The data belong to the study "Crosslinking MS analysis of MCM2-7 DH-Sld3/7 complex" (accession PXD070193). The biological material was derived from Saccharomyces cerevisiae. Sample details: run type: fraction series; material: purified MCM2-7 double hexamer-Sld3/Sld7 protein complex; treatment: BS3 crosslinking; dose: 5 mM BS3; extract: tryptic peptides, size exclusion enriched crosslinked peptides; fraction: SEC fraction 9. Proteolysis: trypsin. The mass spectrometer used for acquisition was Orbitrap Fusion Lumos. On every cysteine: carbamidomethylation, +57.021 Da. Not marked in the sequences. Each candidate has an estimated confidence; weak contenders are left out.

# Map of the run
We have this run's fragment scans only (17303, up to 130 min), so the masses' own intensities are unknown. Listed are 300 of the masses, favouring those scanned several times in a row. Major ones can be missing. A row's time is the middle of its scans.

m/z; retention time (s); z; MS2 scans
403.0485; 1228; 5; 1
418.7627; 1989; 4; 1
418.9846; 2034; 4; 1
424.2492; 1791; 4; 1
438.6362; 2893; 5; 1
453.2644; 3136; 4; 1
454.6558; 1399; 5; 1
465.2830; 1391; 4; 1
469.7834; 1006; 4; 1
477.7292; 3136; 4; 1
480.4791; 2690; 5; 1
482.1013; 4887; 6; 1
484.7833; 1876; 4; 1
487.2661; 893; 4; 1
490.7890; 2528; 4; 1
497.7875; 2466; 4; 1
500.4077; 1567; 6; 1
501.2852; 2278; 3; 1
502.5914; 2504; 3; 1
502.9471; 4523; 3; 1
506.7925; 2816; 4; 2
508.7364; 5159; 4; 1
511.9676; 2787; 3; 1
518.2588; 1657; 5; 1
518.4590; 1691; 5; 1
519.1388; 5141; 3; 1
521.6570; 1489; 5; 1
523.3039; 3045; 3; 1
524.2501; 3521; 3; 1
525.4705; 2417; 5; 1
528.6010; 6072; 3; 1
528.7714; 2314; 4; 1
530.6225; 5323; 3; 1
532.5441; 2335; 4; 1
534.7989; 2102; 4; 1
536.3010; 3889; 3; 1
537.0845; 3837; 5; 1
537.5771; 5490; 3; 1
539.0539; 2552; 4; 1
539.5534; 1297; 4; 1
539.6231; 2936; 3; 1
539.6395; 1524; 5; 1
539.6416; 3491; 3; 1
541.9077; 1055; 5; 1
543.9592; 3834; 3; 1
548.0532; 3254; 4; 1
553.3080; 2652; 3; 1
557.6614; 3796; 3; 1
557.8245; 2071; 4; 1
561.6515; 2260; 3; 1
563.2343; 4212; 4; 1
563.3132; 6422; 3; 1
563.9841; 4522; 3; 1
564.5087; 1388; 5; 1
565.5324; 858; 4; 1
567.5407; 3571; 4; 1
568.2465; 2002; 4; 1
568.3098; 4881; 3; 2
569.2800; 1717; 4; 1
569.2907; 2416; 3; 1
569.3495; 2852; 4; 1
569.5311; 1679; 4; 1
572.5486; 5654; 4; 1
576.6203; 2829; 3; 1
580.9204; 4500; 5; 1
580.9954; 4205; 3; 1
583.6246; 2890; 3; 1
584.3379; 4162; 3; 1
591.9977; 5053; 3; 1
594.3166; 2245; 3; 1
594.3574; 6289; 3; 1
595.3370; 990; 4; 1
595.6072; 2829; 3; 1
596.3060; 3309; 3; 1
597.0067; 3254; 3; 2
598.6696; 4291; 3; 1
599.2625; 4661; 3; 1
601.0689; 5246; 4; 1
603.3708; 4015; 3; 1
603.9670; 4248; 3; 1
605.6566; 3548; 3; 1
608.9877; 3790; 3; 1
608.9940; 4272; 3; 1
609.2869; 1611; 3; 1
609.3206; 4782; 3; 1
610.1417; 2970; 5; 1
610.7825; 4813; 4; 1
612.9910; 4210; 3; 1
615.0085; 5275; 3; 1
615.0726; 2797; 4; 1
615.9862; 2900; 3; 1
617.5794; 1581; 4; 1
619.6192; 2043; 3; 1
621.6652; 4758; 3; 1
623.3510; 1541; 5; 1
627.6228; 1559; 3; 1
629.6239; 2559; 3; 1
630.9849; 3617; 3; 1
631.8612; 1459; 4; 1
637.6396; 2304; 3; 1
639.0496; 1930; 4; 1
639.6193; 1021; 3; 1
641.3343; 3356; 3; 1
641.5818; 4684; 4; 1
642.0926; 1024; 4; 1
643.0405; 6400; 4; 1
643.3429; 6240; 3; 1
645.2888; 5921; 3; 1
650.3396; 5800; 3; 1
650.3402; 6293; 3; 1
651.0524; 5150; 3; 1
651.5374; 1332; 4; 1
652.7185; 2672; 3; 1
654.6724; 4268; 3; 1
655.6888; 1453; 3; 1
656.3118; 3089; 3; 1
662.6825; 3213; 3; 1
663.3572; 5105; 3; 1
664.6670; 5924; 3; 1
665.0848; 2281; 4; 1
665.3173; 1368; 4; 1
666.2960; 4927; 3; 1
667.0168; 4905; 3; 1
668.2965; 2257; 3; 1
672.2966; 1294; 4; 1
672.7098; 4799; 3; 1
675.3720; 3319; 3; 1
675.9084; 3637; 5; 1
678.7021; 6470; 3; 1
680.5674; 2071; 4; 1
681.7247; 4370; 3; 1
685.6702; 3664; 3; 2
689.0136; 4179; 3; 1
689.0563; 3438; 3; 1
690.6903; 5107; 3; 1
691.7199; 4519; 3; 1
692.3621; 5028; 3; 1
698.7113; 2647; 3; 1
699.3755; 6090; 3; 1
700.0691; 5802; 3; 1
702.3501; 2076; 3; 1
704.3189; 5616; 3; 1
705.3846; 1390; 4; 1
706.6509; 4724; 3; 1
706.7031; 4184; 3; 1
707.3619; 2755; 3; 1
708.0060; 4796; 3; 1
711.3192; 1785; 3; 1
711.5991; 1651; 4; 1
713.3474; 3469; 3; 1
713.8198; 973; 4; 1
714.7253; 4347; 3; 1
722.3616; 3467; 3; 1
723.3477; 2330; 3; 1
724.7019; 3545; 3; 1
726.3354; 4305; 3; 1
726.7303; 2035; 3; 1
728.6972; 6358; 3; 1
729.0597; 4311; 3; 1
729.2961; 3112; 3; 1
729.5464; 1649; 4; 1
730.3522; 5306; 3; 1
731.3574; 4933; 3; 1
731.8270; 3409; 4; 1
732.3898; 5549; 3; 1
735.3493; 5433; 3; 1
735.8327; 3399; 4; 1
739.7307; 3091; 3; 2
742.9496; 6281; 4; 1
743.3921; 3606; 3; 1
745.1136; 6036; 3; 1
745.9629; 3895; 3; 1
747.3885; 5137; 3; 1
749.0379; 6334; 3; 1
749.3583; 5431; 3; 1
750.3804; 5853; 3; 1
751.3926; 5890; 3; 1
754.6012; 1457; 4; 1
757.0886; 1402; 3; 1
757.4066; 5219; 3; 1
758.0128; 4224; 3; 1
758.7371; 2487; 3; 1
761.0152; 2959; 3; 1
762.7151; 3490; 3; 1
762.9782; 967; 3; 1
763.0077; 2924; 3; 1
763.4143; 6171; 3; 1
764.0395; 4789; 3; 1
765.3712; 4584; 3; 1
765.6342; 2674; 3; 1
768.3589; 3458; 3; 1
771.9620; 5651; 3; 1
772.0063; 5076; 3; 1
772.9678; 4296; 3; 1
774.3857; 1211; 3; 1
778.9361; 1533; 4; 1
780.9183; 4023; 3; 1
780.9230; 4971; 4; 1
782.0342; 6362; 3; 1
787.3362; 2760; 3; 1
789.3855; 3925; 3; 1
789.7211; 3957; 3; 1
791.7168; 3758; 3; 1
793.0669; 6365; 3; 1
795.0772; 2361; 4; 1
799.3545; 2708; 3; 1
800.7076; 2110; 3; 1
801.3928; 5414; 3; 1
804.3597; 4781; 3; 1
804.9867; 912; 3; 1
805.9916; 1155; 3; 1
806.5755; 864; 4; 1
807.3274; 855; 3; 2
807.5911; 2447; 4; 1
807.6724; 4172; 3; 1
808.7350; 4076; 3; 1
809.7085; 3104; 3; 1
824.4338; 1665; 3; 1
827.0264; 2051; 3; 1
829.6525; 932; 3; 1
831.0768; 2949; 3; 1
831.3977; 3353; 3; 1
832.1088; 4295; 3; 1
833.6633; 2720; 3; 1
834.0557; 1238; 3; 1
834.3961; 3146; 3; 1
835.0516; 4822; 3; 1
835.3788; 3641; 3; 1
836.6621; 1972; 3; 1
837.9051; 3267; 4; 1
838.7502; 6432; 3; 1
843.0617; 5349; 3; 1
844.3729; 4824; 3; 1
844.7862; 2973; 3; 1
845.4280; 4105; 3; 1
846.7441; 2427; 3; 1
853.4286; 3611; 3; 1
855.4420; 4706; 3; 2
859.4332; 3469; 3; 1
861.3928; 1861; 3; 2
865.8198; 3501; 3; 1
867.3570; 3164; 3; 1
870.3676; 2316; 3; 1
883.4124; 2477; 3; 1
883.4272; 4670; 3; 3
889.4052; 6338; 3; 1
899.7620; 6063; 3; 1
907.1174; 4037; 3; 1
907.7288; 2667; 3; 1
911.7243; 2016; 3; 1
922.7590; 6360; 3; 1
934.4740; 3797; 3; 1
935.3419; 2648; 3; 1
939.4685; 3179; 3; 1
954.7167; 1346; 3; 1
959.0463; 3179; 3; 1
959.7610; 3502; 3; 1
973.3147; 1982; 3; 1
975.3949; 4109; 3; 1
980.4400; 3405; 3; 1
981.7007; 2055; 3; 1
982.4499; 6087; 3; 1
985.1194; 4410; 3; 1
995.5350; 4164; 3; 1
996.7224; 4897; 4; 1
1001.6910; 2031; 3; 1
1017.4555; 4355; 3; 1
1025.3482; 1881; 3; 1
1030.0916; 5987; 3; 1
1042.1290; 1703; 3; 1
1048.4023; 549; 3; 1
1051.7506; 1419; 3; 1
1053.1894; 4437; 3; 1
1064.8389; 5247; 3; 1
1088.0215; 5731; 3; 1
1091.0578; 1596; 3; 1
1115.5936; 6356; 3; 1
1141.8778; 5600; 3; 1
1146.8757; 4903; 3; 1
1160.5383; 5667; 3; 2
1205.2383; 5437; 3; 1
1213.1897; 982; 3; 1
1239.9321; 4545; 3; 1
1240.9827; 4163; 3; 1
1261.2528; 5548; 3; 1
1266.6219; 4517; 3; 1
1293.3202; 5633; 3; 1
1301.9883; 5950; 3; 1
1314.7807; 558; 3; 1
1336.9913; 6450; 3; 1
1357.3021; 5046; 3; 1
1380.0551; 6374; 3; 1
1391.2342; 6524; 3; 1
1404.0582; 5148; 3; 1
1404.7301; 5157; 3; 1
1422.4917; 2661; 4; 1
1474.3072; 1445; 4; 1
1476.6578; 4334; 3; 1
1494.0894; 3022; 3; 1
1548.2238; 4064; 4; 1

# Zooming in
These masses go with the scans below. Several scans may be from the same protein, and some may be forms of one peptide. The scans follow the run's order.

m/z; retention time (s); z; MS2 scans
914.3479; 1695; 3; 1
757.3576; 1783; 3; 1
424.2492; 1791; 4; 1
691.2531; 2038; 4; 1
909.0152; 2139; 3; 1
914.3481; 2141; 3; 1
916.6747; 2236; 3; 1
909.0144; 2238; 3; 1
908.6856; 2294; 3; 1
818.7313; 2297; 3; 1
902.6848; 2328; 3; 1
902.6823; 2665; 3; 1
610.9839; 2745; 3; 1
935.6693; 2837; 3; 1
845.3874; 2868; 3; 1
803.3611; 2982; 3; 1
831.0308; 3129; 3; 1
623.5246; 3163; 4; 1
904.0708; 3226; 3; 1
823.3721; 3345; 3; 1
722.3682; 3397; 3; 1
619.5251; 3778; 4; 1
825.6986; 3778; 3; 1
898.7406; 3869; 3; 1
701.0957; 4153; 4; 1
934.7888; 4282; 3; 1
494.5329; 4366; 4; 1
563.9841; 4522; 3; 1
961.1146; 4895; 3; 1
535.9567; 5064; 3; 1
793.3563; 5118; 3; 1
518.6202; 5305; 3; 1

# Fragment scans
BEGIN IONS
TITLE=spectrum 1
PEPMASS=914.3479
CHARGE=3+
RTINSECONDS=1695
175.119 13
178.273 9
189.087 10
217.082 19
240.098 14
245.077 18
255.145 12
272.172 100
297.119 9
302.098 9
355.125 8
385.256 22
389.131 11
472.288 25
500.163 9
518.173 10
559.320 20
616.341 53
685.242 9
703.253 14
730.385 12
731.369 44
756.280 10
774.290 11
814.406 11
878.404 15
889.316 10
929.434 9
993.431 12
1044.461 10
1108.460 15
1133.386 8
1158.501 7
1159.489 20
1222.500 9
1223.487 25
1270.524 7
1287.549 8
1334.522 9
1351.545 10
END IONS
Leading candidate: SEGDEGQADEDEQQDDDM[+15.9949]N[+0.9840]GSSLPR (confidence 99%)
Source protein: DNA replication licensing factor MCM6 (MCM6, P53091)
Peak identities: 175.119 = y1; 272.172 = y2; 385.256 = y3; 472.288 = y4; 559.320 = y5; 616.341 = y6; 731.369 = y7; 878.404 = y8; 993.431 = y9; 1108.460 = y10; 1223.487 = y11; 1351.545 = y12; 217.082 = b2; 389.131 = b4; 518.173 = b5; 703.253 = b7; 774.290 = b8; 889.316 = b9; 1133.386 = b11; 255.145 = y2-NH3; 814.406 = y8-CH4SO; 929.434 = y9-CH4SO; 1044.461 = y10-CH4SO; 1159.489 = y11-CH4SO; 1287.549 = y12-CH4SO; 1334.522 = y12-NH3; 500.163 = b5-H2O; 685.242 = b7-H2O; 756.280 = b8-H2O; 189.087 = a2; 245.077 = int. DE; 302.098 = int. EGD

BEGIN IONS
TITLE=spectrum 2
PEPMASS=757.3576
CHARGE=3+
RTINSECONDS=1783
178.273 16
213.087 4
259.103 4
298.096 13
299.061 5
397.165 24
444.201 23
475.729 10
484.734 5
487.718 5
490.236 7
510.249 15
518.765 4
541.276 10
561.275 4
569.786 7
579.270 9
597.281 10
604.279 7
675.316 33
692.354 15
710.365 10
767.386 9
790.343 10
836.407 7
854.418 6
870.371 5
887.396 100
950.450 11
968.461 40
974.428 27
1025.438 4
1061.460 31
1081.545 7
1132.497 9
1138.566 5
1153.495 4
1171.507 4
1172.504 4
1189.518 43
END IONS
Leading candidate: CHVISIGSNIGASSPDANSNNR (confidence 99%)
Source protein: DNA replication licensing factor MCM6 (MCM6, P53091)
Peak identities: 490.236 = y4; 604.279 = y5; 675.316 = y6; 790.343 = y7; 887.396 = y8; 444.201 = y8++; 974.428 = y9; 487.718 = y9++; 1061.460 = y10; 1132.497 = y11; 1189.518 = y12; 298.096 = b2; 397.165 = b3; 510.249 = b4; 597.281 = b5; 710.365 = b6; 767.386 = b7; 854.418 = b8; 968.461 = b9; 484.734 = b9++; 1081.545 = b10; 541.276 = b10++; 1138.566 = b11; 569.786 = b11++; 870.371 = y8-NH3; 1171.507 = y12-H2O; 579.270 = b5-H2O; 692.354 = b6-H2O; 836.407 = b8-H2O; 950.450 = b9-H2O; 475.729 = b9-H2O++; 561.275 = b11-NH3++; 213.087 = int. PD; 259.103 = int. GSN; 1172.504 = y12-H2O 13C

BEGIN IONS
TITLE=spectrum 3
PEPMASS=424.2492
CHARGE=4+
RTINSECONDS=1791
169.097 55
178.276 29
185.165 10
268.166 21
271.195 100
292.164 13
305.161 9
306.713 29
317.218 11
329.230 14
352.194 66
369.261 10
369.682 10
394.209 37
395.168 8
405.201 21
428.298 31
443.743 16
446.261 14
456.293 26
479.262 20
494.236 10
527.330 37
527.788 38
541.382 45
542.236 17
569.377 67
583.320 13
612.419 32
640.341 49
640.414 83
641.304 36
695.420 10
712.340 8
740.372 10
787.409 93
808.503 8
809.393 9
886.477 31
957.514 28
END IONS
Leading candidate: LVRSIAPAVFGHEAVK (confidence 99%)
Source protein: DNA replication licensing factor MCM6 (MCM6, P53091)
Peak identities: 317.218 = y3; 446.261 = y4; 583.320 = y5; 292.164 = y5++; 640.341 = y6; 787.409 = y7; 394.209 = y7++; 886.477 = y8; 443.743 = y8++; 957.514 = y9; 479.262 = y9++; 527.788 = y10++; 352.194 = y10+++; 369.261 = b3; 456.293 = b4; 569.377 = b5; 640.414 = b6; 808.503 = b8; 185.165 = a2; 428.298 = a4; 541.382 = a5; 612.419 = a6; 169.097 = int. AP; 268.166 = int. PAV; 395.168 = int. GHEA

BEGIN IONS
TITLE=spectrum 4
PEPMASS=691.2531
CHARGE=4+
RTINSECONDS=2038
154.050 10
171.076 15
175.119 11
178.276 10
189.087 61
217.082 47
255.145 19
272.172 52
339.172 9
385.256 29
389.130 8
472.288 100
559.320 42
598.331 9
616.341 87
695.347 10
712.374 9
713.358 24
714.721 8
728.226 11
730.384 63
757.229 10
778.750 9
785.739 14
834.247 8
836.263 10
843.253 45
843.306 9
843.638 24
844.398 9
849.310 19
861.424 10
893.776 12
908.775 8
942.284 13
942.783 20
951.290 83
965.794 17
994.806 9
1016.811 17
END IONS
Leading candidate: SEGDEGQADEDEQQDDDMNGSSLPR, carrying a calcium ion in place of two protons (+37.947 Da) at an undetermined site (confidence 40%)
Source protein: DNA replication licensing factor MCM6 (MCM6, P53091), if the peptide is right
Peak identities: 175.119 = y1; 272.172 = y2; 385.256 = y3; 472.288 = y4; 559.320 = y5; 616.341 = y6; 730.384 = y7; 861.424 = y8; 217.082 = b2; 389.130 = b4; 255.145 = y2-NH3; 598.331 = y6-H2O; 712.374 = y7-H2O; 713.358 = y7-NH3; 844.398 = y8-NH3; 189.087 = a2

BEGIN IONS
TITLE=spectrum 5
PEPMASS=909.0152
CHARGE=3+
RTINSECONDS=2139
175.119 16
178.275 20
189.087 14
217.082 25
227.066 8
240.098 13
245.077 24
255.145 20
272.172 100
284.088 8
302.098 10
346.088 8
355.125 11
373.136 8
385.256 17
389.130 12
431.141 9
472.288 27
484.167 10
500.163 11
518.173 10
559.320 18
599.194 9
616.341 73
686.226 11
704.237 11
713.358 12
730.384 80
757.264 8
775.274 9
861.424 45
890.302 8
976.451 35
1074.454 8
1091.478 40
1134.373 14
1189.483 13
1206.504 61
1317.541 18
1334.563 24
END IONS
Against scan 1, this peptide measures about 16.00 Da lighter. The peaks in common include scan 1's b4, b5, y1, y2, y3, y4, y5 and y6.
Leading candidate: SEGDEGQ[+0.9840]ADEDEQQDDDMNGSSLPR (confidence 98%)
Source protein: DNA replication licensing factor MCM6 (MCM6, P53091)
Peak identities: 175.119 = y1; 272.172 = y2; 385.256 = y3; 472.288 = y4; 559.320 = y5; 616.341 = y6; 730.384 = y7; 861.424 = y8; 976.451 = y9; 1091.478 = y10; 1206.504 = y11; 1334.563 = y12; 217.082 = b2; 389.130 = b4; 518.173 = b5; 704.237 = b7; 775.274 = b8; 890.302 = b9; 1134.373 = b11; 255.145 = y2-NH3; 713.358 = y7-NH3; 1074.454 = y10-NH3; 1189.483 = y11-NH3; 1317.541 = y12-NH3; 500.163 = b5-H2O; 686.226 = b7-H2O; 757.264 = b8-H2O; 189.087 = a2; 227.066 = int. DE-H2O; 245.077 = int. DE; 284.088 = int. EGD-H2O; 302.098 = int. EGD; 346.088 = int. DDD; 355.125 = int. DEQ-H2O; 373.136 = int. DEQ; 431.141 = int. EGDE

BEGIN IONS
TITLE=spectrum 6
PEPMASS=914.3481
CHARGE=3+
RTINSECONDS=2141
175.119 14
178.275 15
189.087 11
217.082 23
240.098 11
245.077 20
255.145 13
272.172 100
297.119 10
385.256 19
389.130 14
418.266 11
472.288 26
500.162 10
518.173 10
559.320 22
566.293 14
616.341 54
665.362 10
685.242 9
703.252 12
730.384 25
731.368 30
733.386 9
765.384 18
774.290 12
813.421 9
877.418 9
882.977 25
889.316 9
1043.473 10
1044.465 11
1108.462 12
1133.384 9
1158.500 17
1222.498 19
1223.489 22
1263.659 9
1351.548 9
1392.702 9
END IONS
Leading candidate: SEGDEGQADEDEQQDDDM[+15.9949]N[+0.9840]GSSLPR (confidence 50%) or SEGDEGQADEDEQQ[+0.9840]DDDM[+15.9949]NGSSLPR (confidence 10%)
The peaks do not settle the modification site.
Source protein: DNA replication licensing factor MCM6 (MCM6, P53091), if the peptide is right
Peak identities, taking the likeliest candidate: 175.119 = y1; 272.172 = y2; 385.256 = y3; 472.288 = y4; 559.320 = y5; 616.341 = y6; 731.368 = y7; 1108.462 = y10; 1223.489 = y11; 1351.548 = y12; 217.082 = b2; 389.130 = b4; 518.173 = b5; 703.252 = b7; 774.290 = b8; 889.316 = b9; 1133.384 = b11; 255.145 = y2-NH3; 1044.465 = y10-CH4SO; 500.162 = b5-H2O; 685.242 = b7-H2O; 189.087 = a2; 245.077 = int. DE

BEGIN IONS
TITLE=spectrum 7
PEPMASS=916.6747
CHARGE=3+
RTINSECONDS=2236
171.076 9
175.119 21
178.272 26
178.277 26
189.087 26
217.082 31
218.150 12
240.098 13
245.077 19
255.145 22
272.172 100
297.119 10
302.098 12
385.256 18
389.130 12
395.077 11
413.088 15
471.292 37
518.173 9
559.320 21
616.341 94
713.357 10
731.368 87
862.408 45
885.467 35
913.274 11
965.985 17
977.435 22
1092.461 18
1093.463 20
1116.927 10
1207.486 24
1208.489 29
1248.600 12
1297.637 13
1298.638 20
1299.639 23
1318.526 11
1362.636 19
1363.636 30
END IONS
Leading candidate: SEGDEGQADEDEQQDDDMNGSSLPR with an aluminium ion in place of three protons (+23.958 Da) (unlocalised) (confidence 40%)
Source protein: DNA replication licensing factor MCM6 (MCM6, P53091), if the peptide is right
Peak identities: 175.119 = y1; 272.172 = y2; 385.256 = y3; 559.320 = y5; 616.341 = y6; 217.082 = b2; 413.088 = b4; 913.274 = b9; 255.145 = y2-NH3; 713.357 = y7-NH3; 395.077 = b4-H2O; 189.087 = a2

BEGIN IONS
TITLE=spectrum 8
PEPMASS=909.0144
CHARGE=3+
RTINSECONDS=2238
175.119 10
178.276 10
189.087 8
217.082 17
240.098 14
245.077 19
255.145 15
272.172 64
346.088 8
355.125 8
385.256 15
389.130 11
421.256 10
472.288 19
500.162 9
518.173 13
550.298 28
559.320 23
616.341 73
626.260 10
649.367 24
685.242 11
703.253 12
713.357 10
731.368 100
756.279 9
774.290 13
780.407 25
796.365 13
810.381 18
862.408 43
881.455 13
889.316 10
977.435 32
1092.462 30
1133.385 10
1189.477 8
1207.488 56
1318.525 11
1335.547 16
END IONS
The same precursor as scan 5, but 2 min later. A modification may sit on another residue here, which would move the fragments between the two sites. The peaks in common include that scan's b4, b5, y1, y2, y3, y4, y5 and y6.
Leading candidate: SEGDEGQADEDEQQDDDMN[+0.9840]GSSLPR (confidence 99%)
Source protein: DNA replication licensing factor MCM6 (MCM6, P53091)
Peak identities: 175.119 = y1; 272.172 = y2; 385.256 = y3; 472.288 = y4; 559.320 = y5; 616.341 = y6; 731.368 = y7; 862.408 = y8; 977.435 = y9; 1092.462 = y10; 1207.488 = y11; 1335.547 = y12; 217.082 = b2; 389.130 = b4; 518.173 = b5; 703.253 = b7; 774.290 = b8; 889.316 = b9; 1133.385 = b11; 255.145 = y2-NH3; 713.357 = y7-H2O; 1189.477 = y11-H2O; 1318.525 = y12-NH3; 500.162 = b5-H2O; 685.242 = b7-H2O; 756.279 = b8-H2O; 189.087 = a2; 245.077 = int. DE; 346.088 = int. DDD

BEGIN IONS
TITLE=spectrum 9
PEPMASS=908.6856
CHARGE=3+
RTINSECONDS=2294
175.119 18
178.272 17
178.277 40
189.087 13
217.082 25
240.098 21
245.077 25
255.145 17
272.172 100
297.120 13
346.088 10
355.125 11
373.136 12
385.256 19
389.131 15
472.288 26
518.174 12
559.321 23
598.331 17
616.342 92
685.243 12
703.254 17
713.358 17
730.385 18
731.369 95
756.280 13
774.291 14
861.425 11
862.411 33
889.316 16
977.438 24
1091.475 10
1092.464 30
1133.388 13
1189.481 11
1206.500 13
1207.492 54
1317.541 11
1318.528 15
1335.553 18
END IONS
Against scan 8, this peptide measures about 0.99 Da lighter. Recurring here: scan 8's b9, b11, y1, y2, y3, y4, y5 and y6. Moved by the same mass: that scan's y7 to 730.385, y8 to 861.425, y10 to 1091.475, y11 to 1206.500.
Leading candidate: SEGDEGQADEDEQQDDDMNGSSLPR (confidence 99%)
Source protein: DNA replication licensing factor MCM6 (MCM6, P53091)
Peak identities: 175.119 = y1; 272.172 = y2; 385.256 = y3; 472.288 = y4; 559.321 = y5; 616.342 = y6; 730.385 = y7; 861.425 = y8; 1091.475 = y10; 1206.500 = y11; 217.082 = b2; 389.131 = b4; 518.174 = b5; 703.254 = b7; 774.291 = b8; 889.316 = b9; 1133.388 = b11; 255.145 = y2-NH3; 598.331 = y6-H2O; 713.358 = y7-NH3; 1189.481 = y11-NH3; 1317.541 = y12-NH3; 685.243 = b7-H2O; 756.280 = b8-H2O; 189.087 = a2; 245.077 = int. DE; 346.088 = int. DDD; 355.125 = int. DEQ-H2O; 373.136 = int. DEQ

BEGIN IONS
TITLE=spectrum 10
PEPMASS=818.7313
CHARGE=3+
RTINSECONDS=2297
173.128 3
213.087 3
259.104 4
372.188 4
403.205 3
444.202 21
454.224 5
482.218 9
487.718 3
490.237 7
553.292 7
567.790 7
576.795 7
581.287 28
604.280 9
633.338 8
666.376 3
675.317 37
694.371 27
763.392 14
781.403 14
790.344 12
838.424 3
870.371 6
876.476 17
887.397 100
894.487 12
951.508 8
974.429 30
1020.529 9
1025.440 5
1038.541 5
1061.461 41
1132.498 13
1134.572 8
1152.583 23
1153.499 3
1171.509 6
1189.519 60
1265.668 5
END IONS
Compared with scan 2, this peptide measures about 184.12 Da heavier. Shared peaks include scan 2's y7, y8, y8++, y9, y9++, y10, y11 and y12. Shifted by that mass: scan 2's b2 to 482.218 (b4 here), b3 to 581.287 (b5 here), b4 to 694.371 (b6 here), b5 to 781.403 (b7 here), b6 to 894.487 (b8 here).
Leading candidate: LACHVISIGSNIGASSPDANSNNR (confidence 99%)
Source protein: DNA replication licensing factor MCM6 (MCM6, P53091)
Peak identities: 403.205 = y3; 490.237 = y4; 604.280 = y5; 675.317 = y6; 790.344 = y7; 887.397 = y8; 444.202 = y8++; 974.429 = y9; 487.718 = y9++; 1061.461 = y10; 1132.498 = y11; 1189.519 = y12; 482.218 = b4; 581.287 = b5; 694.371 = b6; 781.403 = b7; 894.487 = b8; 951.508 = b9; 1038.541 = b10; 1152.583 = b11; 576.795 = b11++; 1265.668 = b12; 633.338 = b12++; 870.371 = y8-NH3; 1171.509 = y12-H2O; 763.392 = b7-H2O; 876.476 = b8-H2O; 1020.529 = b10-H2O; 1134.572 = b11-H2O; 567.790 = b11-H2O++; 454.224 = a4; 553.292 = a5; 666.376 = a6; 213.087 = int. PD; 259.104 = int. GSN; 372.188 = int. IGSN

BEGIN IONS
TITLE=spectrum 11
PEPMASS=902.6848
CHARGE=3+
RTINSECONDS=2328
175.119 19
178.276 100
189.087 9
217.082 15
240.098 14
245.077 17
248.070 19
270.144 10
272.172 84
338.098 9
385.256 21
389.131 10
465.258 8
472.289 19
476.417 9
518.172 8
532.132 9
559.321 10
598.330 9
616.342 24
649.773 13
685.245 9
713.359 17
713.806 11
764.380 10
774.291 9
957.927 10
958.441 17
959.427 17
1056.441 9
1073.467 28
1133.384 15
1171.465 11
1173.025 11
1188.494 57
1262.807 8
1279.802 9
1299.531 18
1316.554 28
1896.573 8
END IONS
Compared with scan 9, this peptide measures about 18.00 Da lighter. Recurring here: that scan's b8, b11, y1, y2, y3, y4, y5 and y6. Shifted by that mass: that scan's y10 to 1073.467, y11 to 1188.494.
Leading candidate: SEGDEGQADEDEQQDDD[-18.0106]MNGSSLPR (confidence 85%)
Source protein: DNA replication licensing factor MCM6 (MCM6, P53091)
Peak identities: 175.119 = y1; 272.172 = y2; 385.256 = y3; 472.289 = y4; 559.321 = y5; 616.342 = y6; 958.441 = y9; 1073.467 = y10; 1188.494 = y11; 1316.554 = y12; 217.082 = b2; 389.131 = b4; 518.172 = b5; 774.291 = b8; 1133.384 = b11; 598.330 = y6-H2O; 713.359 = y7-NH3; 1056.441 = y10-NH3; 1171.465 = y11-NH3; 1299.531 = y12-NH3; 649.773 = y12-H2O++; 713.806 = y13-H2O++; 685.245 = b7-H2O; 189.087 = a2; 245.077 = int. DE

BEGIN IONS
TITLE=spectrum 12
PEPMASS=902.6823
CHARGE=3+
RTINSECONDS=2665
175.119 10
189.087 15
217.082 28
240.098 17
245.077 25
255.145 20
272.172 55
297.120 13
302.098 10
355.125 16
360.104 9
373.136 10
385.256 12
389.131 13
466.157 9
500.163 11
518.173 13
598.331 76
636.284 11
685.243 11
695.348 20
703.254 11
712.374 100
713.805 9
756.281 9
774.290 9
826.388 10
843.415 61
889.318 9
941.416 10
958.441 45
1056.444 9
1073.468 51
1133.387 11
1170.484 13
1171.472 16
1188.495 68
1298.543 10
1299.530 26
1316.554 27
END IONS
Leading candidate: SEGDEGQADEDEQQDDDMNGSS[-18.0106]LPR (confidence 45%) or SEGDEGQADEDEQQDDDMNGS[-18.0106]SLPR (confidence 40%)
The peaks do not settle the modification site.
Source protein: DNA replication licensing factor MCM6 (MCM6, P53091)
Peak identities, taking the likeliest candidate: 175.119 = y1; 272.172 = y2; 385.256 = y3; 598.331 = y6; 712.374 = y7; 843.415 = y8; 958.441 = y9; 1073.468 = y10; 1188.495 = y11; 1316.554 = y12; 217.082 = b2; 389.131 = b4; 518.173 = b5; 703.254 = b7; 774.290 = b8; 889.318 = b9; 1133.387 = b11; 255.145 = y2-NH3; 695.348 = y7-NH3; 826.388 = y8-NH3; 941.416 = y9-NH3; 1056.444 = y10-NH3; 1170.484 = y11-H2O; 1171.472 = y11-NH3; 1298.543 = y12-H2O; 1299.530 = y12-NH3; 713.805 = y13-H2O++; 500.163 = b5-H2O; 685.243 = b7-H2O; 756.281 = b8-H2O; 189.087 = a2; 245.077 = int. DE; 302.098 = int. EGD; 355.125 = int. DEQ-H2O; 360.104 = int. DED; 373.136 = int. DEQ

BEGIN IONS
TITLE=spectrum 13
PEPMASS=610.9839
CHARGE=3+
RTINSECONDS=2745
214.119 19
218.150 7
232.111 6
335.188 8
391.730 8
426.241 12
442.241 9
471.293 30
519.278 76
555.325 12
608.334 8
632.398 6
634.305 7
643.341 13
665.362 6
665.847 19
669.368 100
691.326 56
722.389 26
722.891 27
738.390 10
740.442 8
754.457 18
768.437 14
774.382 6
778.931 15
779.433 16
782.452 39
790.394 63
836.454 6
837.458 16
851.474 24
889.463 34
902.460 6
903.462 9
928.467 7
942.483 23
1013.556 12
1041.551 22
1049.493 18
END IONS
Leading candidate: LRGDINICVVGDPSTSK (confidence 99%)
Source protein: DNA replication licensing factor MCM6 (MCM6, P53091)
Peak identities: 519.278 = y5; 634.305 = y6; 691.326 = y7; 790.394 = y8; 889.463 = y9; 1049.493 = y10; 442.241 = b4; 555.325 = b5; 669.368 = b6; 782.452 = b7; 391.730 = b7++; 942.483 = b8; 1041.551 = b9; 754.457 = a7; 1013.556 = a9

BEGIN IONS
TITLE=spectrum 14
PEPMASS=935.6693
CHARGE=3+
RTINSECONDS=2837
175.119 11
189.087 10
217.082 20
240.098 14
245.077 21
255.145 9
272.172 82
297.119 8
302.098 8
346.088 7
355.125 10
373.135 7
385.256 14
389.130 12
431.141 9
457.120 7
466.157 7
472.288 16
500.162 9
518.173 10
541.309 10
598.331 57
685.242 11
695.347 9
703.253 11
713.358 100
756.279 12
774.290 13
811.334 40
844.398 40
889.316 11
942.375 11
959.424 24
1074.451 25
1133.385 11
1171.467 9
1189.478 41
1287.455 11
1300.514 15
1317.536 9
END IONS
Against scan 5, the neutral mass is about 79.96 Da heavier. The peaks in common include that scan's b2, b4, b5, y1, y2, y3 and y4.
Leading candidate: SEGDEGQADEDEQQDDDMN[+0.9840]GS[+79.9663]SLPR (confidence 90%)
Source protein: DNA replication licensing factor MCM6 (MCM6, P53091)
Peak identities: 175.119 = y1; 272.172 = y2; 385.256 = y3; 472.288 = y4; 811.334 = y7; 942.375 = y8; 1287.455 = y11; 217.082 = b2; 389.130 = b4; 518.173 = b5; 703.253 = b7; 774.290 = b8; 889.316 = b9; 1133.385 = b11; 255.145 = y2-NH3; 541.309 = y5-H3PO4; 598.331 = y6-H3PO4; 713.358 = y7-H3PO4; 844.398 = y8-H3PO4; 959.424 = y9-H3PO4; 1074.451 = y10-H3PO4; 1189.478 = y11-H3PO4; 1317.536 = y12-H3PO4; 500.162 = b5-H2O; 685.242 = b7-H2O; 756.279 = b8-H2O; 189.087 = a2; 245.077 = int. DE; 302.098 = int. EGD; 346.088 = int. DDD; 355.125 = int. DEQ-H2O; 373.135 = int. DEQ; 431.141 = int. EGDE

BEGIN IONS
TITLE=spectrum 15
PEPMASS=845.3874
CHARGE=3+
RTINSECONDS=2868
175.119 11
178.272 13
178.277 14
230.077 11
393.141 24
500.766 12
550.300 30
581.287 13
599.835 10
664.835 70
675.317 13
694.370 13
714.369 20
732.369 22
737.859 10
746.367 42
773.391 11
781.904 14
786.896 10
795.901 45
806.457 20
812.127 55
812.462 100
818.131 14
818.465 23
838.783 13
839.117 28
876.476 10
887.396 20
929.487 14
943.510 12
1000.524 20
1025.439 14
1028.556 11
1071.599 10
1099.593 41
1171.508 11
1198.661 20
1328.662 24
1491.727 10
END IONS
Against scan 10, this peptide measures about 79.97 Da heavier. The peaks in common include that scan's b5, b6, y6 and y8.
Leading candidate: LACHVISIGSNIGASS[+79.9663]PDANSNNR (confidence 70%) or LACHVISIGSNIGAS[+79.9663]SPDANSNNR (confidence 20%)
The peaks do not settle the modification site.
Source protein: DNA replication licensing factor MCM6 (MCM6, P53091)
Peak identities, taking the likeliest candidate: 175.119 = y1; 675.317 = y6; 887.396 = y8; 581.287 = b5; 694.370 = b6; 1171.508 = y12-H3PO4; 876.476 = b8-H2O; 732.369 = b15-NH3++

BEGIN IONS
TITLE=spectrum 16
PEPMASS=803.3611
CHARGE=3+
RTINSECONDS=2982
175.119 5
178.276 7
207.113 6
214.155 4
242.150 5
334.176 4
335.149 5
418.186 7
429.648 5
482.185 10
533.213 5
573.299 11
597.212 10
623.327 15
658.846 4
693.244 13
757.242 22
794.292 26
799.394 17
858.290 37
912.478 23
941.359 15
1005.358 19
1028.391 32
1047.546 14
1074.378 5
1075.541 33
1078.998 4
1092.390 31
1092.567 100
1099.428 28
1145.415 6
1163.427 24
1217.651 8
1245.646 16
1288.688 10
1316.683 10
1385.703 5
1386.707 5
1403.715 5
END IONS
Leading candidate: TSEVRPELYK[+42.0106]ASFTCDM[+15.9949]CR (confidence 90%)
Source protein: DNA replication licensing factor MCM6 (MCM6, P53091)
Peak identities: 175.119 = y1; 335.149 = y2; 482.185 = y3; 597.212 = y4; 757.242 = y5; 858.290 = y6; 429.648 = y6++; 1005.358 = y7; 1092.390 = y8; 1163.427 = y9; 573.299 = b5; 799.394 = b7; 912.478 = b8; 1075.541 = b9; 1245.646 = b10; 623.327 = b10++; 1316.683 = b11; 658.846 = b11++; 1403.715 = b12; 418.186 = y3-CH4SO; 533.213 = y4-CH4SO; 693.244 = y5-CH4SO; 794.292 = y6-CH4SO; 941.359 = y7-CH4SO; 1028.391 = y8-CH4SO; 1074.378 = y8-H2O; 1099.428 = y9-CH4SO; 1145.415 = y9-H2O; 1385.703 = b12-H2O; 1047.546 = a9; 1217.651 = a10; 1288.688 = a11; 214.155 = int. K[+42.0106]A-CO; 242.150 = int. K[+42.0106]A; 334.176 = int. YK[+42.0106]; 1386.707 = b12-H2O 13C

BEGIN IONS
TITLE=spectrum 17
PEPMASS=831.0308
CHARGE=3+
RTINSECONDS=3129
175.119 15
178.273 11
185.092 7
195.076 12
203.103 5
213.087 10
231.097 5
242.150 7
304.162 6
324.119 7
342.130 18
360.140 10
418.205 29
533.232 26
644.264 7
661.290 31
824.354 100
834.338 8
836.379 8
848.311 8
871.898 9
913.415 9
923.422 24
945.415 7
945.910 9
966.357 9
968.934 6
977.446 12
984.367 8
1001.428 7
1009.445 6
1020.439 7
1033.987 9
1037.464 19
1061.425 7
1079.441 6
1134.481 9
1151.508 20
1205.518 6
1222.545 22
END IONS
Leading candidate: unknown

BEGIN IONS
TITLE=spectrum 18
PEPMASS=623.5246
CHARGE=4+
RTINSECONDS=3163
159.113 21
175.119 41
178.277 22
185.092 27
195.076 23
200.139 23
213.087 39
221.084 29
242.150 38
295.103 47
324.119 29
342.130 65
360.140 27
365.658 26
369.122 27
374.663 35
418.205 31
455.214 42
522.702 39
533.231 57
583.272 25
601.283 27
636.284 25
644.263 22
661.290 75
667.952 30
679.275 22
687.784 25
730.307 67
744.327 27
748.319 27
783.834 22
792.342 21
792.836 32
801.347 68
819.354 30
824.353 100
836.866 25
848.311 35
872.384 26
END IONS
Leading candidate: none found

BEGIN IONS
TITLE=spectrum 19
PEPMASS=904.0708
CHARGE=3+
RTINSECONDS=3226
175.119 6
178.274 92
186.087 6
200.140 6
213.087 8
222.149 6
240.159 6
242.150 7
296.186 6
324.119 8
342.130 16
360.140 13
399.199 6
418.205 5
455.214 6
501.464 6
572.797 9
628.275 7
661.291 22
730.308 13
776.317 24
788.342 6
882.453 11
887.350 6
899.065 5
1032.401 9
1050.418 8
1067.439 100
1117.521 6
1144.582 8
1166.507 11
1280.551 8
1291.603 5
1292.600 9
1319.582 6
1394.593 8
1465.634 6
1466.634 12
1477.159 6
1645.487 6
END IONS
Leading candidate: ETELQM[+15.9949]AANLQANNVYQDNERDQ (confidence 90%)
Source protein: DNA replication licensing factor MCM6 (MCM6, P53091)
Peak identities: 418.205 = y3; 661.291 = y5; 776.317 = y6; 1067.439 = y8; 1166.507 = y9; 1280.551 = y10; 1394.593 = y11; 1465.634 = y12; 360.140 = b3; 1117.521 = b10; 887.350 = y7-NH3; 1050.418 = y8-NH3; 788.342 = y13-H2O++; 213.087 = b2-H2O; 342.130 = b3-H2O; 455.214 = b4-H2O; 730.308 = b6-H2O; 186.087 = int. AN; 242.150 = int. LQ; 399.199 = int. ANNV

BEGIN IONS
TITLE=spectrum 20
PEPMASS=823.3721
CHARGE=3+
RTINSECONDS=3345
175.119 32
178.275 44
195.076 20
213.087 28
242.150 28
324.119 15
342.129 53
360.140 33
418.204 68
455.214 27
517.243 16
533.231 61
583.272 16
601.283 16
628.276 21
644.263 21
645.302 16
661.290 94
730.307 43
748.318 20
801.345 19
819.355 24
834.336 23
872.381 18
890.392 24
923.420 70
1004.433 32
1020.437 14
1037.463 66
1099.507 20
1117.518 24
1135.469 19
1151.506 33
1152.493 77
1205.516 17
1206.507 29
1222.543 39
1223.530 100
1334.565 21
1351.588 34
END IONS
Compared with scan 19, the neutral mass is about 242.10 Da lighter. Shared peaks include scan 19's b3 and b10. Shifted by that mass: that scan's y11 to 1152.493 (y9 here), y12 to 1223.530 (y10 here).
Leading candidate: ETELQM[+15.9949]AANLQAN[+0.9840]NVYQDNER (confidence 95%)
Source protein: DNA replication licensing factor MCM6 (MCM6, P53091)
Peak identities: 175.119 = y1; 418.204 = y3; 533.231 = y4; 661.290 = y5; 923.420 = y7; 1037.463 = y8; 1152.493 = y9; 1223.530 = y10; 1351.588 = y11; 360.140 = b3; 601.283 = b5; 748.318 = b6; 819.355 = b7; 890.392 = b8; 1004.433 = b9; 1117.518 = b10; 644.263 = y5-NH3; 1020.437 = y8-NH3; 1135.469 = y9-NH3; 1205.516 = y10-H2O; 1206.507 = y10-NH3; 1334.565 = y11-NH3; 213.087 = b2-H2O; 342.129 = b3-H2O; 455.214 = b4-H2O; 583.272 = b5-H2O; 730.307 = b6-H2O; 801.345 = b7-H2O; 872.381 = b8-H2O; 1099.507 = b10-H2O; 242.150 = int. LQ

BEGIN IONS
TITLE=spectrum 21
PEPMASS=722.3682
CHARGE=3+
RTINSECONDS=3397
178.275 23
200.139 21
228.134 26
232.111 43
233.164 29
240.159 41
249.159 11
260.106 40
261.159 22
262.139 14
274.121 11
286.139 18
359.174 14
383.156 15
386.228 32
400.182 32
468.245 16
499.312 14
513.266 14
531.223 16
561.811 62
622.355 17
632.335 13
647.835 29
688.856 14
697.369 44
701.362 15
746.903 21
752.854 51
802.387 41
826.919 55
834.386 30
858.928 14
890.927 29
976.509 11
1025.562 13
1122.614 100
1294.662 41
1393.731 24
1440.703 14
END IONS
Leading candidate: GDINICVVGDPSTSKSQFLK (confidence 90%)
Source protein: DNA replication licensing factor MCM6 (MCM6, P53091)
Peak identities: 622.355 = y5; 1025.562 = y9; 1122.614 = y10; 561.811 = y10++; 1294.662 = y12; 647.835 = y12++; 1393.731 = y13; 697.369 = y13++; 746.903 = y14++; 826.919 = y15++; 286.139 = b3; 400.182 = b4; 513.266 = b5; 688.856 = y13-NH3++; 383.156 = b4-NH3; 200.139 = int. IN-CO; 228.134 = int. IN; 232.111 = int. CV-CO; 233.164 = int. FL-CO; 260.106 = int. CV; 261.159 = int. FL; 274.121 = int. IC; 359.174 = int. CVV

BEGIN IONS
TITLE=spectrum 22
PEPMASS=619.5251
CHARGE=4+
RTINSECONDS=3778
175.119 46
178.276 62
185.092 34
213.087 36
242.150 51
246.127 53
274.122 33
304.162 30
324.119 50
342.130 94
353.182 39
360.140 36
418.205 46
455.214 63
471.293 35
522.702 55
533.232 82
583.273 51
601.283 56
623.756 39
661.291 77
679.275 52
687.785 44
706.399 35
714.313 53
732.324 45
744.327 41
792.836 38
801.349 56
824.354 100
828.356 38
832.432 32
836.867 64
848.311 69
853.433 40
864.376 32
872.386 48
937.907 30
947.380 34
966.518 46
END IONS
Leading candidate: unidentified

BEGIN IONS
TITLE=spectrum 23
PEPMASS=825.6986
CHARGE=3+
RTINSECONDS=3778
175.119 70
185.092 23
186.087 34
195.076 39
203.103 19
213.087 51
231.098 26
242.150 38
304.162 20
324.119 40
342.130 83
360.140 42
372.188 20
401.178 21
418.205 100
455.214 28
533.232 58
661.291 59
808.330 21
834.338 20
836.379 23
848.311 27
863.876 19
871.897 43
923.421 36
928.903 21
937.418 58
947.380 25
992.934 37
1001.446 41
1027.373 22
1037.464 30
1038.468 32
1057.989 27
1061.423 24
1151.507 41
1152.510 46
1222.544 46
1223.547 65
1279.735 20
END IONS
Leading candidate: no peptide assigned

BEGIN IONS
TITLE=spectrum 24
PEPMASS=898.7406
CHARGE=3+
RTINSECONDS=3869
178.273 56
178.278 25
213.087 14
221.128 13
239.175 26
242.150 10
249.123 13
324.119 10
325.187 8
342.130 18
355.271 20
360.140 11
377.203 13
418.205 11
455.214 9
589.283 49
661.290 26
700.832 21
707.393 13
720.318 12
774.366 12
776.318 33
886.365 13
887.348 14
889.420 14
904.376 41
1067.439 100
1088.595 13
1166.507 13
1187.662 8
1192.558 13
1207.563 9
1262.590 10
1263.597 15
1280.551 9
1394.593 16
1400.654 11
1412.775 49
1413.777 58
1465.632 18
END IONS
Compared with scan 19, this peptide measures about 15.99 Da lighter. Recurring here: scan 19's y3, y5, y6, y8, y9, y10, y11 and y12.
Leading candidate: ETELQMAANLQANNVYQDNERDQ (confidence 90%)
Source protein: DNA replication licensing factor MCM6 (MCM6, P53091)
Peak identities: 418.205 = y3; 661.290 = y5; 776.318 = y6; 904.376 = y7; 1067.439 = y8; 1166.507 = y9; 1280.551 = y10; 1394.593 = y11; 1465.632 = y12; 360.140 = b3; 886.365 = y7-H2O; 887.348 = y7-NH3; 213.087 = b2-H2O; 342.130 = b3-H2O; 455.214 = b4-H2O; 242.150 = int. LQ

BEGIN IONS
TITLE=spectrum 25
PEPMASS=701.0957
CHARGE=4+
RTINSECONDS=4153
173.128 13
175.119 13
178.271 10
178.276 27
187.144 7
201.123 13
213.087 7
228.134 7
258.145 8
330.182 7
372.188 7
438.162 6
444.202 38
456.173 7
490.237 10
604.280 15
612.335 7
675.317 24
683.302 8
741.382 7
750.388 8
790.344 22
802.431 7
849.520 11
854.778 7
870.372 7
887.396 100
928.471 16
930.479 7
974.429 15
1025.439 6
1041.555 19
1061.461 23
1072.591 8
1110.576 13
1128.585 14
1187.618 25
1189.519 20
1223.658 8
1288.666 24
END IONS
Against scan 10, this peptide measures about 347.18 Da heavier. Recurring here: scan 10's y5, y6, y7, y8, y8++, y9, y10 and y12. Shifted by that mass, divided by the ion's charge: that scan's b5 to 928.471 (b8 here), b6 to 1041.555 (b9 here), b7 to 1128.585 (b10 here), b11++ to 750.388 (b14++ here).
Leading candidate: ISFLACHVISIGSNIGASSPDANSNNR (confidence 99%)
Source protein: DNA replication licensing factor MCM6 (MCM6, P53091)
Peak identities: 175.119 = y1; 490.237 = y4; 604.280 = y5; 675.317 = y6; 790.344 = y7; 887.396 = y8; 444.202 = y8++; 974.429 = y9; 1061.461 = y10; 1189.519 = y12; 201.123 = b2; 928.471 = b8; 1041.555 = b9; 1128.585 = b10; 750.388 = b14++; 870.372 = y8-NH3; 330.182 = b3-H2O; 1110.576 = b10-H2O; 1223.658 = b11-H2O; 612.335 = b11-H2O++; 741.382 = b14-H2O++; 173.128 = a2; 213.087 = int. PD; 228.134 = int. NI; 258.145 = int. SIG; 372.188 = int. IGSN

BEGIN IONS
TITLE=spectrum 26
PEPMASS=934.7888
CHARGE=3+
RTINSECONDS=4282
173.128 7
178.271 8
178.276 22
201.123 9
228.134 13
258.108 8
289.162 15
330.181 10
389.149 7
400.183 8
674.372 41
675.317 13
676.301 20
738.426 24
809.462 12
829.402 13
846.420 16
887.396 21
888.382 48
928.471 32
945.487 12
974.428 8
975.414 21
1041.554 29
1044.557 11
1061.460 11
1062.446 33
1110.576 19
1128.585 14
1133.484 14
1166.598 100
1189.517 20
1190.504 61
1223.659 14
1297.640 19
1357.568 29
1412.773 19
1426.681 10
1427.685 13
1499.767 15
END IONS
Relative to scan 25, this peptide measures about 0.99 Da heavier. Recurring here: that scan's b2, b8, b9 and b10. Shifted by that mass: scan 25's y6 to 676.301, y8 to 888.382, y9 to 975.414, y10 to 1062.446, y12 to 1190.504.
Leading candidate: ISFLACHVISIGSNIGASSPDANSN[+0.9840]NR (confidence 75%) or ISFLACHVISIGSNIGASSPDAN[+0.9840]SNNR (confidence 15%)
The peaks do not settle the modification site.
Source protein: DNA replication licensing factor MCM6 (MCM6, P53091)
Peak identities, taking the likeliest candidate: 289.162 = y2; 676.301 = y6; 888.382 = y8; 975.414 = y9; 1062.446 = y10; 1133.484 = y11; 1190.504 = y12; 201.123 = b2; 829.402 = b7; 928.471 = b8; 1041.554 = b9; 1128.585 = b10; 1499.767 = b14; 330.181 = b3-H2O; 1110.576 = b10-H2O; 1223.659 = b11-H2O; 173.128 = a2; 228.134 = int. NI

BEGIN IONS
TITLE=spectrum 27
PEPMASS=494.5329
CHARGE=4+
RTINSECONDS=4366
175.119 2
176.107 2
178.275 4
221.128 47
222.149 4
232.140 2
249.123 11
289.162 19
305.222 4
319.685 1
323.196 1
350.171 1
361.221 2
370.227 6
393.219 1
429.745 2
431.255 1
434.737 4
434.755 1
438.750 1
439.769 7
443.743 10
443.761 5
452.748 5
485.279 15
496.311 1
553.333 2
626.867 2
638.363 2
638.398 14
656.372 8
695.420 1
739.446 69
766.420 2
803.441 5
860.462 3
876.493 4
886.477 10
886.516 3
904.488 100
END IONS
Leading candidate: VFQISFFNLPTVHRIR picked at isotope +1 (confidence 90%)
Source protein: DNA replication licensing factor MCM6 (MCM6, P53091)
Peak identities: 175.119 = y1; 439.769 = y7++; 496.311 = y8++; 553.333 = y9++; 626.867 = y10++; 431.255 = y7-NH3++

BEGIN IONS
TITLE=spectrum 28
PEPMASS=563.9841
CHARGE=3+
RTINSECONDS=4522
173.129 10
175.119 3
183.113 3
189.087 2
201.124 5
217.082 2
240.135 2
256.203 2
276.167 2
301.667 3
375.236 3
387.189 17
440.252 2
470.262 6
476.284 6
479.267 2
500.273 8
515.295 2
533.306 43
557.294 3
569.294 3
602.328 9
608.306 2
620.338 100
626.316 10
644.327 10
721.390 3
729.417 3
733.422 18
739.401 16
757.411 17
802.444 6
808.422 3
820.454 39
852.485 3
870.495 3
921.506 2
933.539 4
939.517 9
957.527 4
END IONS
Leading candidate: SEK[+42.0106]IGSLLSISGTVTR (confidence 85%)
Source protein: DNA replication licensing factor MCM6 (MCM6, P53091)
Peak identities: 175.119 = y1; 276.167 = y2; 375.236 = y3; 476.284 = y4; 533.306 = y5; 620.338 = y6; 733.422 = y7; 820.454 = y8; 933.539 = y9; 217.082 = b2; 387.189 = b3; 500.273 = b4; 557.294 = b5; 644.327 = b6; 757.411 = b7; 870.495 = b8; 957.527 = b9; 479.267 = b9++; 515.295 = y5-H2O; 602.328 = y6-H2O; 301.667 = y6-H2O++; 802.444 = y8-H2O; 626.316 = b6-H2O; 739.401 = b7-H2O; 852.485 = b8-H2O; 939.517 = b9-H2O; 470.262 = b9-H2O++; 189.087 = a2; 729.417 = a7; 173.129 = int. SL-CO; 183.113 = int. SL-H2O; 201.124 = int. SL

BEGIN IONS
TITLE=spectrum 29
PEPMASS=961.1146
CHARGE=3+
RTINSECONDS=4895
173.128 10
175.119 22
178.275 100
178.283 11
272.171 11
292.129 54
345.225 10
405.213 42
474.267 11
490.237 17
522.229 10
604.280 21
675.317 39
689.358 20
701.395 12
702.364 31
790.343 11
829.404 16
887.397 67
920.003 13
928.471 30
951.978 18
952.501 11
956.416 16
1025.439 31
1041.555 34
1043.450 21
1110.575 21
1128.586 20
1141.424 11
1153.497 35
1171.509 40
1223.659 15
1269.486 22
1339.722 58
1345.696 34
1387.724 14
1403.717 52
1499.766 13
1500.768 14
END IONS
Against scan 25, this peptide measures about 79.97 Da heavier. Recurring here: that scan's b9, b10, y1, y4, y5, y6, y7 and y8. Shifted by that mass: that scan's y10 to 1141.424, y12 to 1269.486.
Leading candidate: ISFLACHVISIGSNIGASS[+79.9663]PDANSNNR (confidence 95%)
Source protein: DNA replication licensing factor MCM6 (MCM6, P53091)
Peak identities: 175.119 = y1; 490.237 = y4; 604.280 = y5; 675.317 = y6; 790.343 = y7; 887.397 = y8; 1141.424 = y10; 1269.486 = y12; 829.404 = b7; 928.471 = b8; 1041.555 = b9; 1128.586 = b10; 1499.766 = b14; 956.416 = y9-H3PO4; 1043.450 = y10-H3PO4; 522.229 = y10-H3PO4++; 1171.509 = y12-H3PO4; 1110.575 = b10-H2O; 1223.659 = b11-H2O; 173.128 = a2; 1500.768 = b14 13C

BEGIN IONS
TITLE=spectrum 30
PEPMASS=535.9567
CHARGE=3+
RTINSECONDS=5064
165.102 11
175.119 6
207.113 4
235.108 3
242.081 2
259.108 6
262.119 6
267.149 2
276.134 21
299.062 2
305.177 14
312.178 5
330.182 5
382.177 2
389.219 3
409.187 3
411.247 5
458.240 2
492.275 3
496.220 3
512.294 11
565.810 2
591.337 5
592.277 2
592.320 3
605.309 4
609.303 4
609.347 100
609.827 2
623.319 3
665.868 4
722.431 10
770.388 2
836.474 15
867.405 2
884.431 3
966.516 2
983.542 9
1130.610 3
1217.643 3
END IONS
Leading candidate: FQISFFNLPTVHR (confidence 99%)
Source protein: DNA replication licensing factor MCM6 (MCM6, P53091)
Peak identities: 175.119 = y1; 312.178 = y2; 411.247 = y3; 512.294 = y4; 609.347 = y5; 305.177 = y5++; 722.431 = y6; 836.474 = y7; 983.542 = y8; 492.275 = y8++; 1130.610 = y9; 565.810 = y9++; 1217.643 = y10; 665.868 = y11++; 276.134 = b2; 389.219 = b3; 623.319 = b5; 770.388 = b6; 884.431 = b7; 591.337 = y5-H2O; 592.320 = y5-NH3; 966.516 = y8-NH3; 259.108 = b2-NH3; 458.240 = b4-H2O; 605.309 = b5-H2O; 867.405 = b7-NH3; 207.113 = int. SF-CO; 235.108 = int. SF; 262.119 = int. FN; 382.177 = int. SFF; 409.187 = int. FFN; 496.220 = int. SFFN

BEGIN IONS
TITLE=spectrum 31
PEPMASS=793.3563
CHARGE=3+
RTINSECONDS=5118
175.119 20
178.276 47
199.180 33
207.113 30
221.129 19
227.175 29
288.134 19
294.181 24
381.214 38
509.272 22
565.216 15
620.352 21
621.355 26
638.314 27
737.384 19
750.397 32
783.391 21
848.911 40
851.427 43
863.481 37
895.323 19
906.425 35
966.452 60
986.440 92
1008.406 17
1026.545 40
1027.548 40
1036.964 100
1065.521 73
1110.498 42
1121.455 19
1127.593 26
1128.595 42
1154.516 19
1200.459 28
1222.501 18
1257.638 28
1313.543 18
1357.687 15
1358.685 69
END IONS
Leading candidate: ASFTCDMCRAIVDNVEQSFK (confidence 99%)
Source protein: DNA replication licensing factor MCM6 (MCM6, P53091)
Peak identities: 294.181 = y2; 381.214 = y3; 509.272 = y4; 638.314 = y5; 737.384 = y6; 851.427 = y7; 966.452 = y8; 1065.521 = y9; 783.391 = y13++; 848.911 = y14++; 906.425 = y15++; 986.440 = y16++; 1036.964 = y17++; 1110.498 = y18++; 565.216 = b9++; 1200.459 = b10; 1313.543 = b11; 288.134 = b3-H2O

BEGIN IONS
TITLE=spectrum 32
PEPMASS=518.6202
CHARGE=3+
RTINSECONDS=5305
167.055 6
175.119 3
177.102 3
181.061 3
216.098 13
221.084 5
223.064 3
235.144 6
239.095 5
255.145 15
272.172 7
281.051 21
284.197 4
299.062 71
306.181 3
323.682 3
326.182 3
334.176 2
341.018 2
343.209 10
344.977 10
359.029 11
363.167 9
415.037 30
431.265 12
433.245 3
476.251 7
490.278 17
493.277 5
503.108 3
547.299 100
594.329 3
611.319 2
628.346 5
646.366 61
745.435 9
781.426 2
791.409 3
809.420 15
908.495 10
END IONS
Leading candidate: SQFLK[+42.0106]YVVGFAPR (confidence 90%)
Source protein: DNA replication licensing factor MCM6 (MCM6, P53091)
Peak identities: 175.119 = y1; 272.172 = y2; 343.209 = y3; 490.278 = y4; 547.299 = y5; 745.435 = y7; 216.098 = b2; 363.167 = b3; 476.251 = b4; 323.682 = b5++; 809.420 = b6; 908.495 = b7; 255.145 = y2-NH3; 326.182 = y3-NH3; 628.346 = b5-H2O; 791.409 = b6-H2O; 781.426 = a6; 284.197 = int. LK[+42.0106]; 306.181 = int. K[+42.0106]Y-CO; 334.176 = int. K[+42.0106]Y; 431.265 = int. FLK[+42.0106]; 433.245 = int. K[+42.0106]YV; 594.329 = int. FLK[+42.0106]Y

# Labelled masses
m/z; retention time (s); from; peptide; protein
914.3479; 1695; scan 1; SEGDEGQADEDEQQDDDM[+15.9949]N[+0.9840]GSSLPR; MCM6
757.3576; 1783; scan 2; CHVISIGSNIGASSPDANSNNR; MCM6
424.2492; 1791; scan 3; LVRSIAPAVFGHEAVK; MCM6
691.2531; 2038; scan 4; SEGDEGQADEDEQQDDDMNGSSLPR with a calcium ion in place of two protons (+37.947 Da); the site is not settled (only a guess); MCM6, if the peptide is right
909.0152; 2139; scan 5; SEGDEGQ[+0.9840]ADEDEQQDDDMNGSSLPR; MCM6
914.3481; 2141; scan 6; SEGDEGQADEDEQQDDDM[+15.9949]N[+0.9840]GSSLPR (only a guess); MCM6, if the peptide is right
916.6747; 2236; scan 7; SEGDEGQADEDEQQDDDMNGSSLPR + an aluminium ion in place of three protons (+23.958 Da) (site open) (only a guess); MCM6, if the peptide is right
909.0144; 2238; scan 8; SEGDEGQADEDEQQDDDMN[+0.9840]GSSLPR; MCM6
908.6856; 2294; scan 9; SEGDEGQADEDEQQDDDMNGSSLPR; MCM6
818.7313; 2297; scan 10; LACHVISIGSNIGASSPDANSNNR; MCM6
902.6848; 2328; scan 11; SEGDEGQADEDEQQDDD[-18.0106]MNGSSLPR; MCM6
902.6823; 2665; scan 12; SEGDEGQADEDEQQDDDMNGSS[-18.0106]LPR (site uncertain); MCM6
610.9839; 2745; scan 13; LRGDINICVVGDPSTSK; MCM6
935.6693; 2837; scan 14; SEGDEGQADEDEQQDDDMN[+0.9840]GS[+79.9663]SLPR; MCM6
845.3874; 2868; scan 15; LACHVISIGSNIGASS[+79.9663]PDANSNNR (site uncertain); MCM6
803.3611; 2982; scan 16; TSEVRPELYK[+42.0106]ASFTCDM[+15.9949]CR; MCM6
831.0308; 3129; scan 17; unassigned; -
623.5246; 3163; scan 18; unassigned; -
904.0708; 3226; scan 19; ETELQM[+15.9949]AANLQANNVYQDNERDQ; MCM6
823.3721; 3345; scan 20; ETELQM[+15.9949]AANLQAN[+0.9840]NVYQDNER; MCM6
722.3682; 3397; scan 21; GDINICVVGDPSTSKSQFLK; MCM6
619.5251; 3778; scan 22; unassigned; -
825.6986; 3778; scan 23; unassigned; -
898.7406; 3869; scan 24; ETELQMAANLQANNVYQDNERDQ; MCM6
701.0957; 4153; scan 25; ISFLACHVISIGSNIGASSPDANSNNR; MCM6
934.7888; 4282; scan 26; ISFLACHVISIGSNIGASSPDANSN[+0.9840]NR (site uncertain); MCM6
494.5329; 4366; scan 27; VFQISFFNLPTVHRIR picked at isotope +1; MCM6
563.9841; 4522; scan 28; SEK[+42.0106]IGSLLSISGTVTR; MCM6
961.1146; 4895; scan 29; ISFLACHVISIGSNIGASS[+79.9663]PDANSNNR; MCM6
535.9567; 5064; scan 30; FQISFFNLPTVHR; MCM6
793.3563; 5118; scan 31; ASFTCDMCRAIVDNVEQSFK; MCM6
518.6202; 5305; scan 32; SQFLK[+42.0106]YVVGFAPR; MCM6

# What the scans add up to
- Scans 1, 2, 3, 5, 8, 9, 10, 11, 12, 13, 14, 15, 16, 19, 20, 21, 24, 25, 26, 27, 28, 29, 30, 31 and 32: 15 peptides of DNA replication licensing factor MCM6 (MCM6, P53091). These scans cover residues 206-230, 262-277, 281-326, 452-501, 529-544 and 565-594 of its 1017 residues. Scans 4, 6 and 7 may belong here too.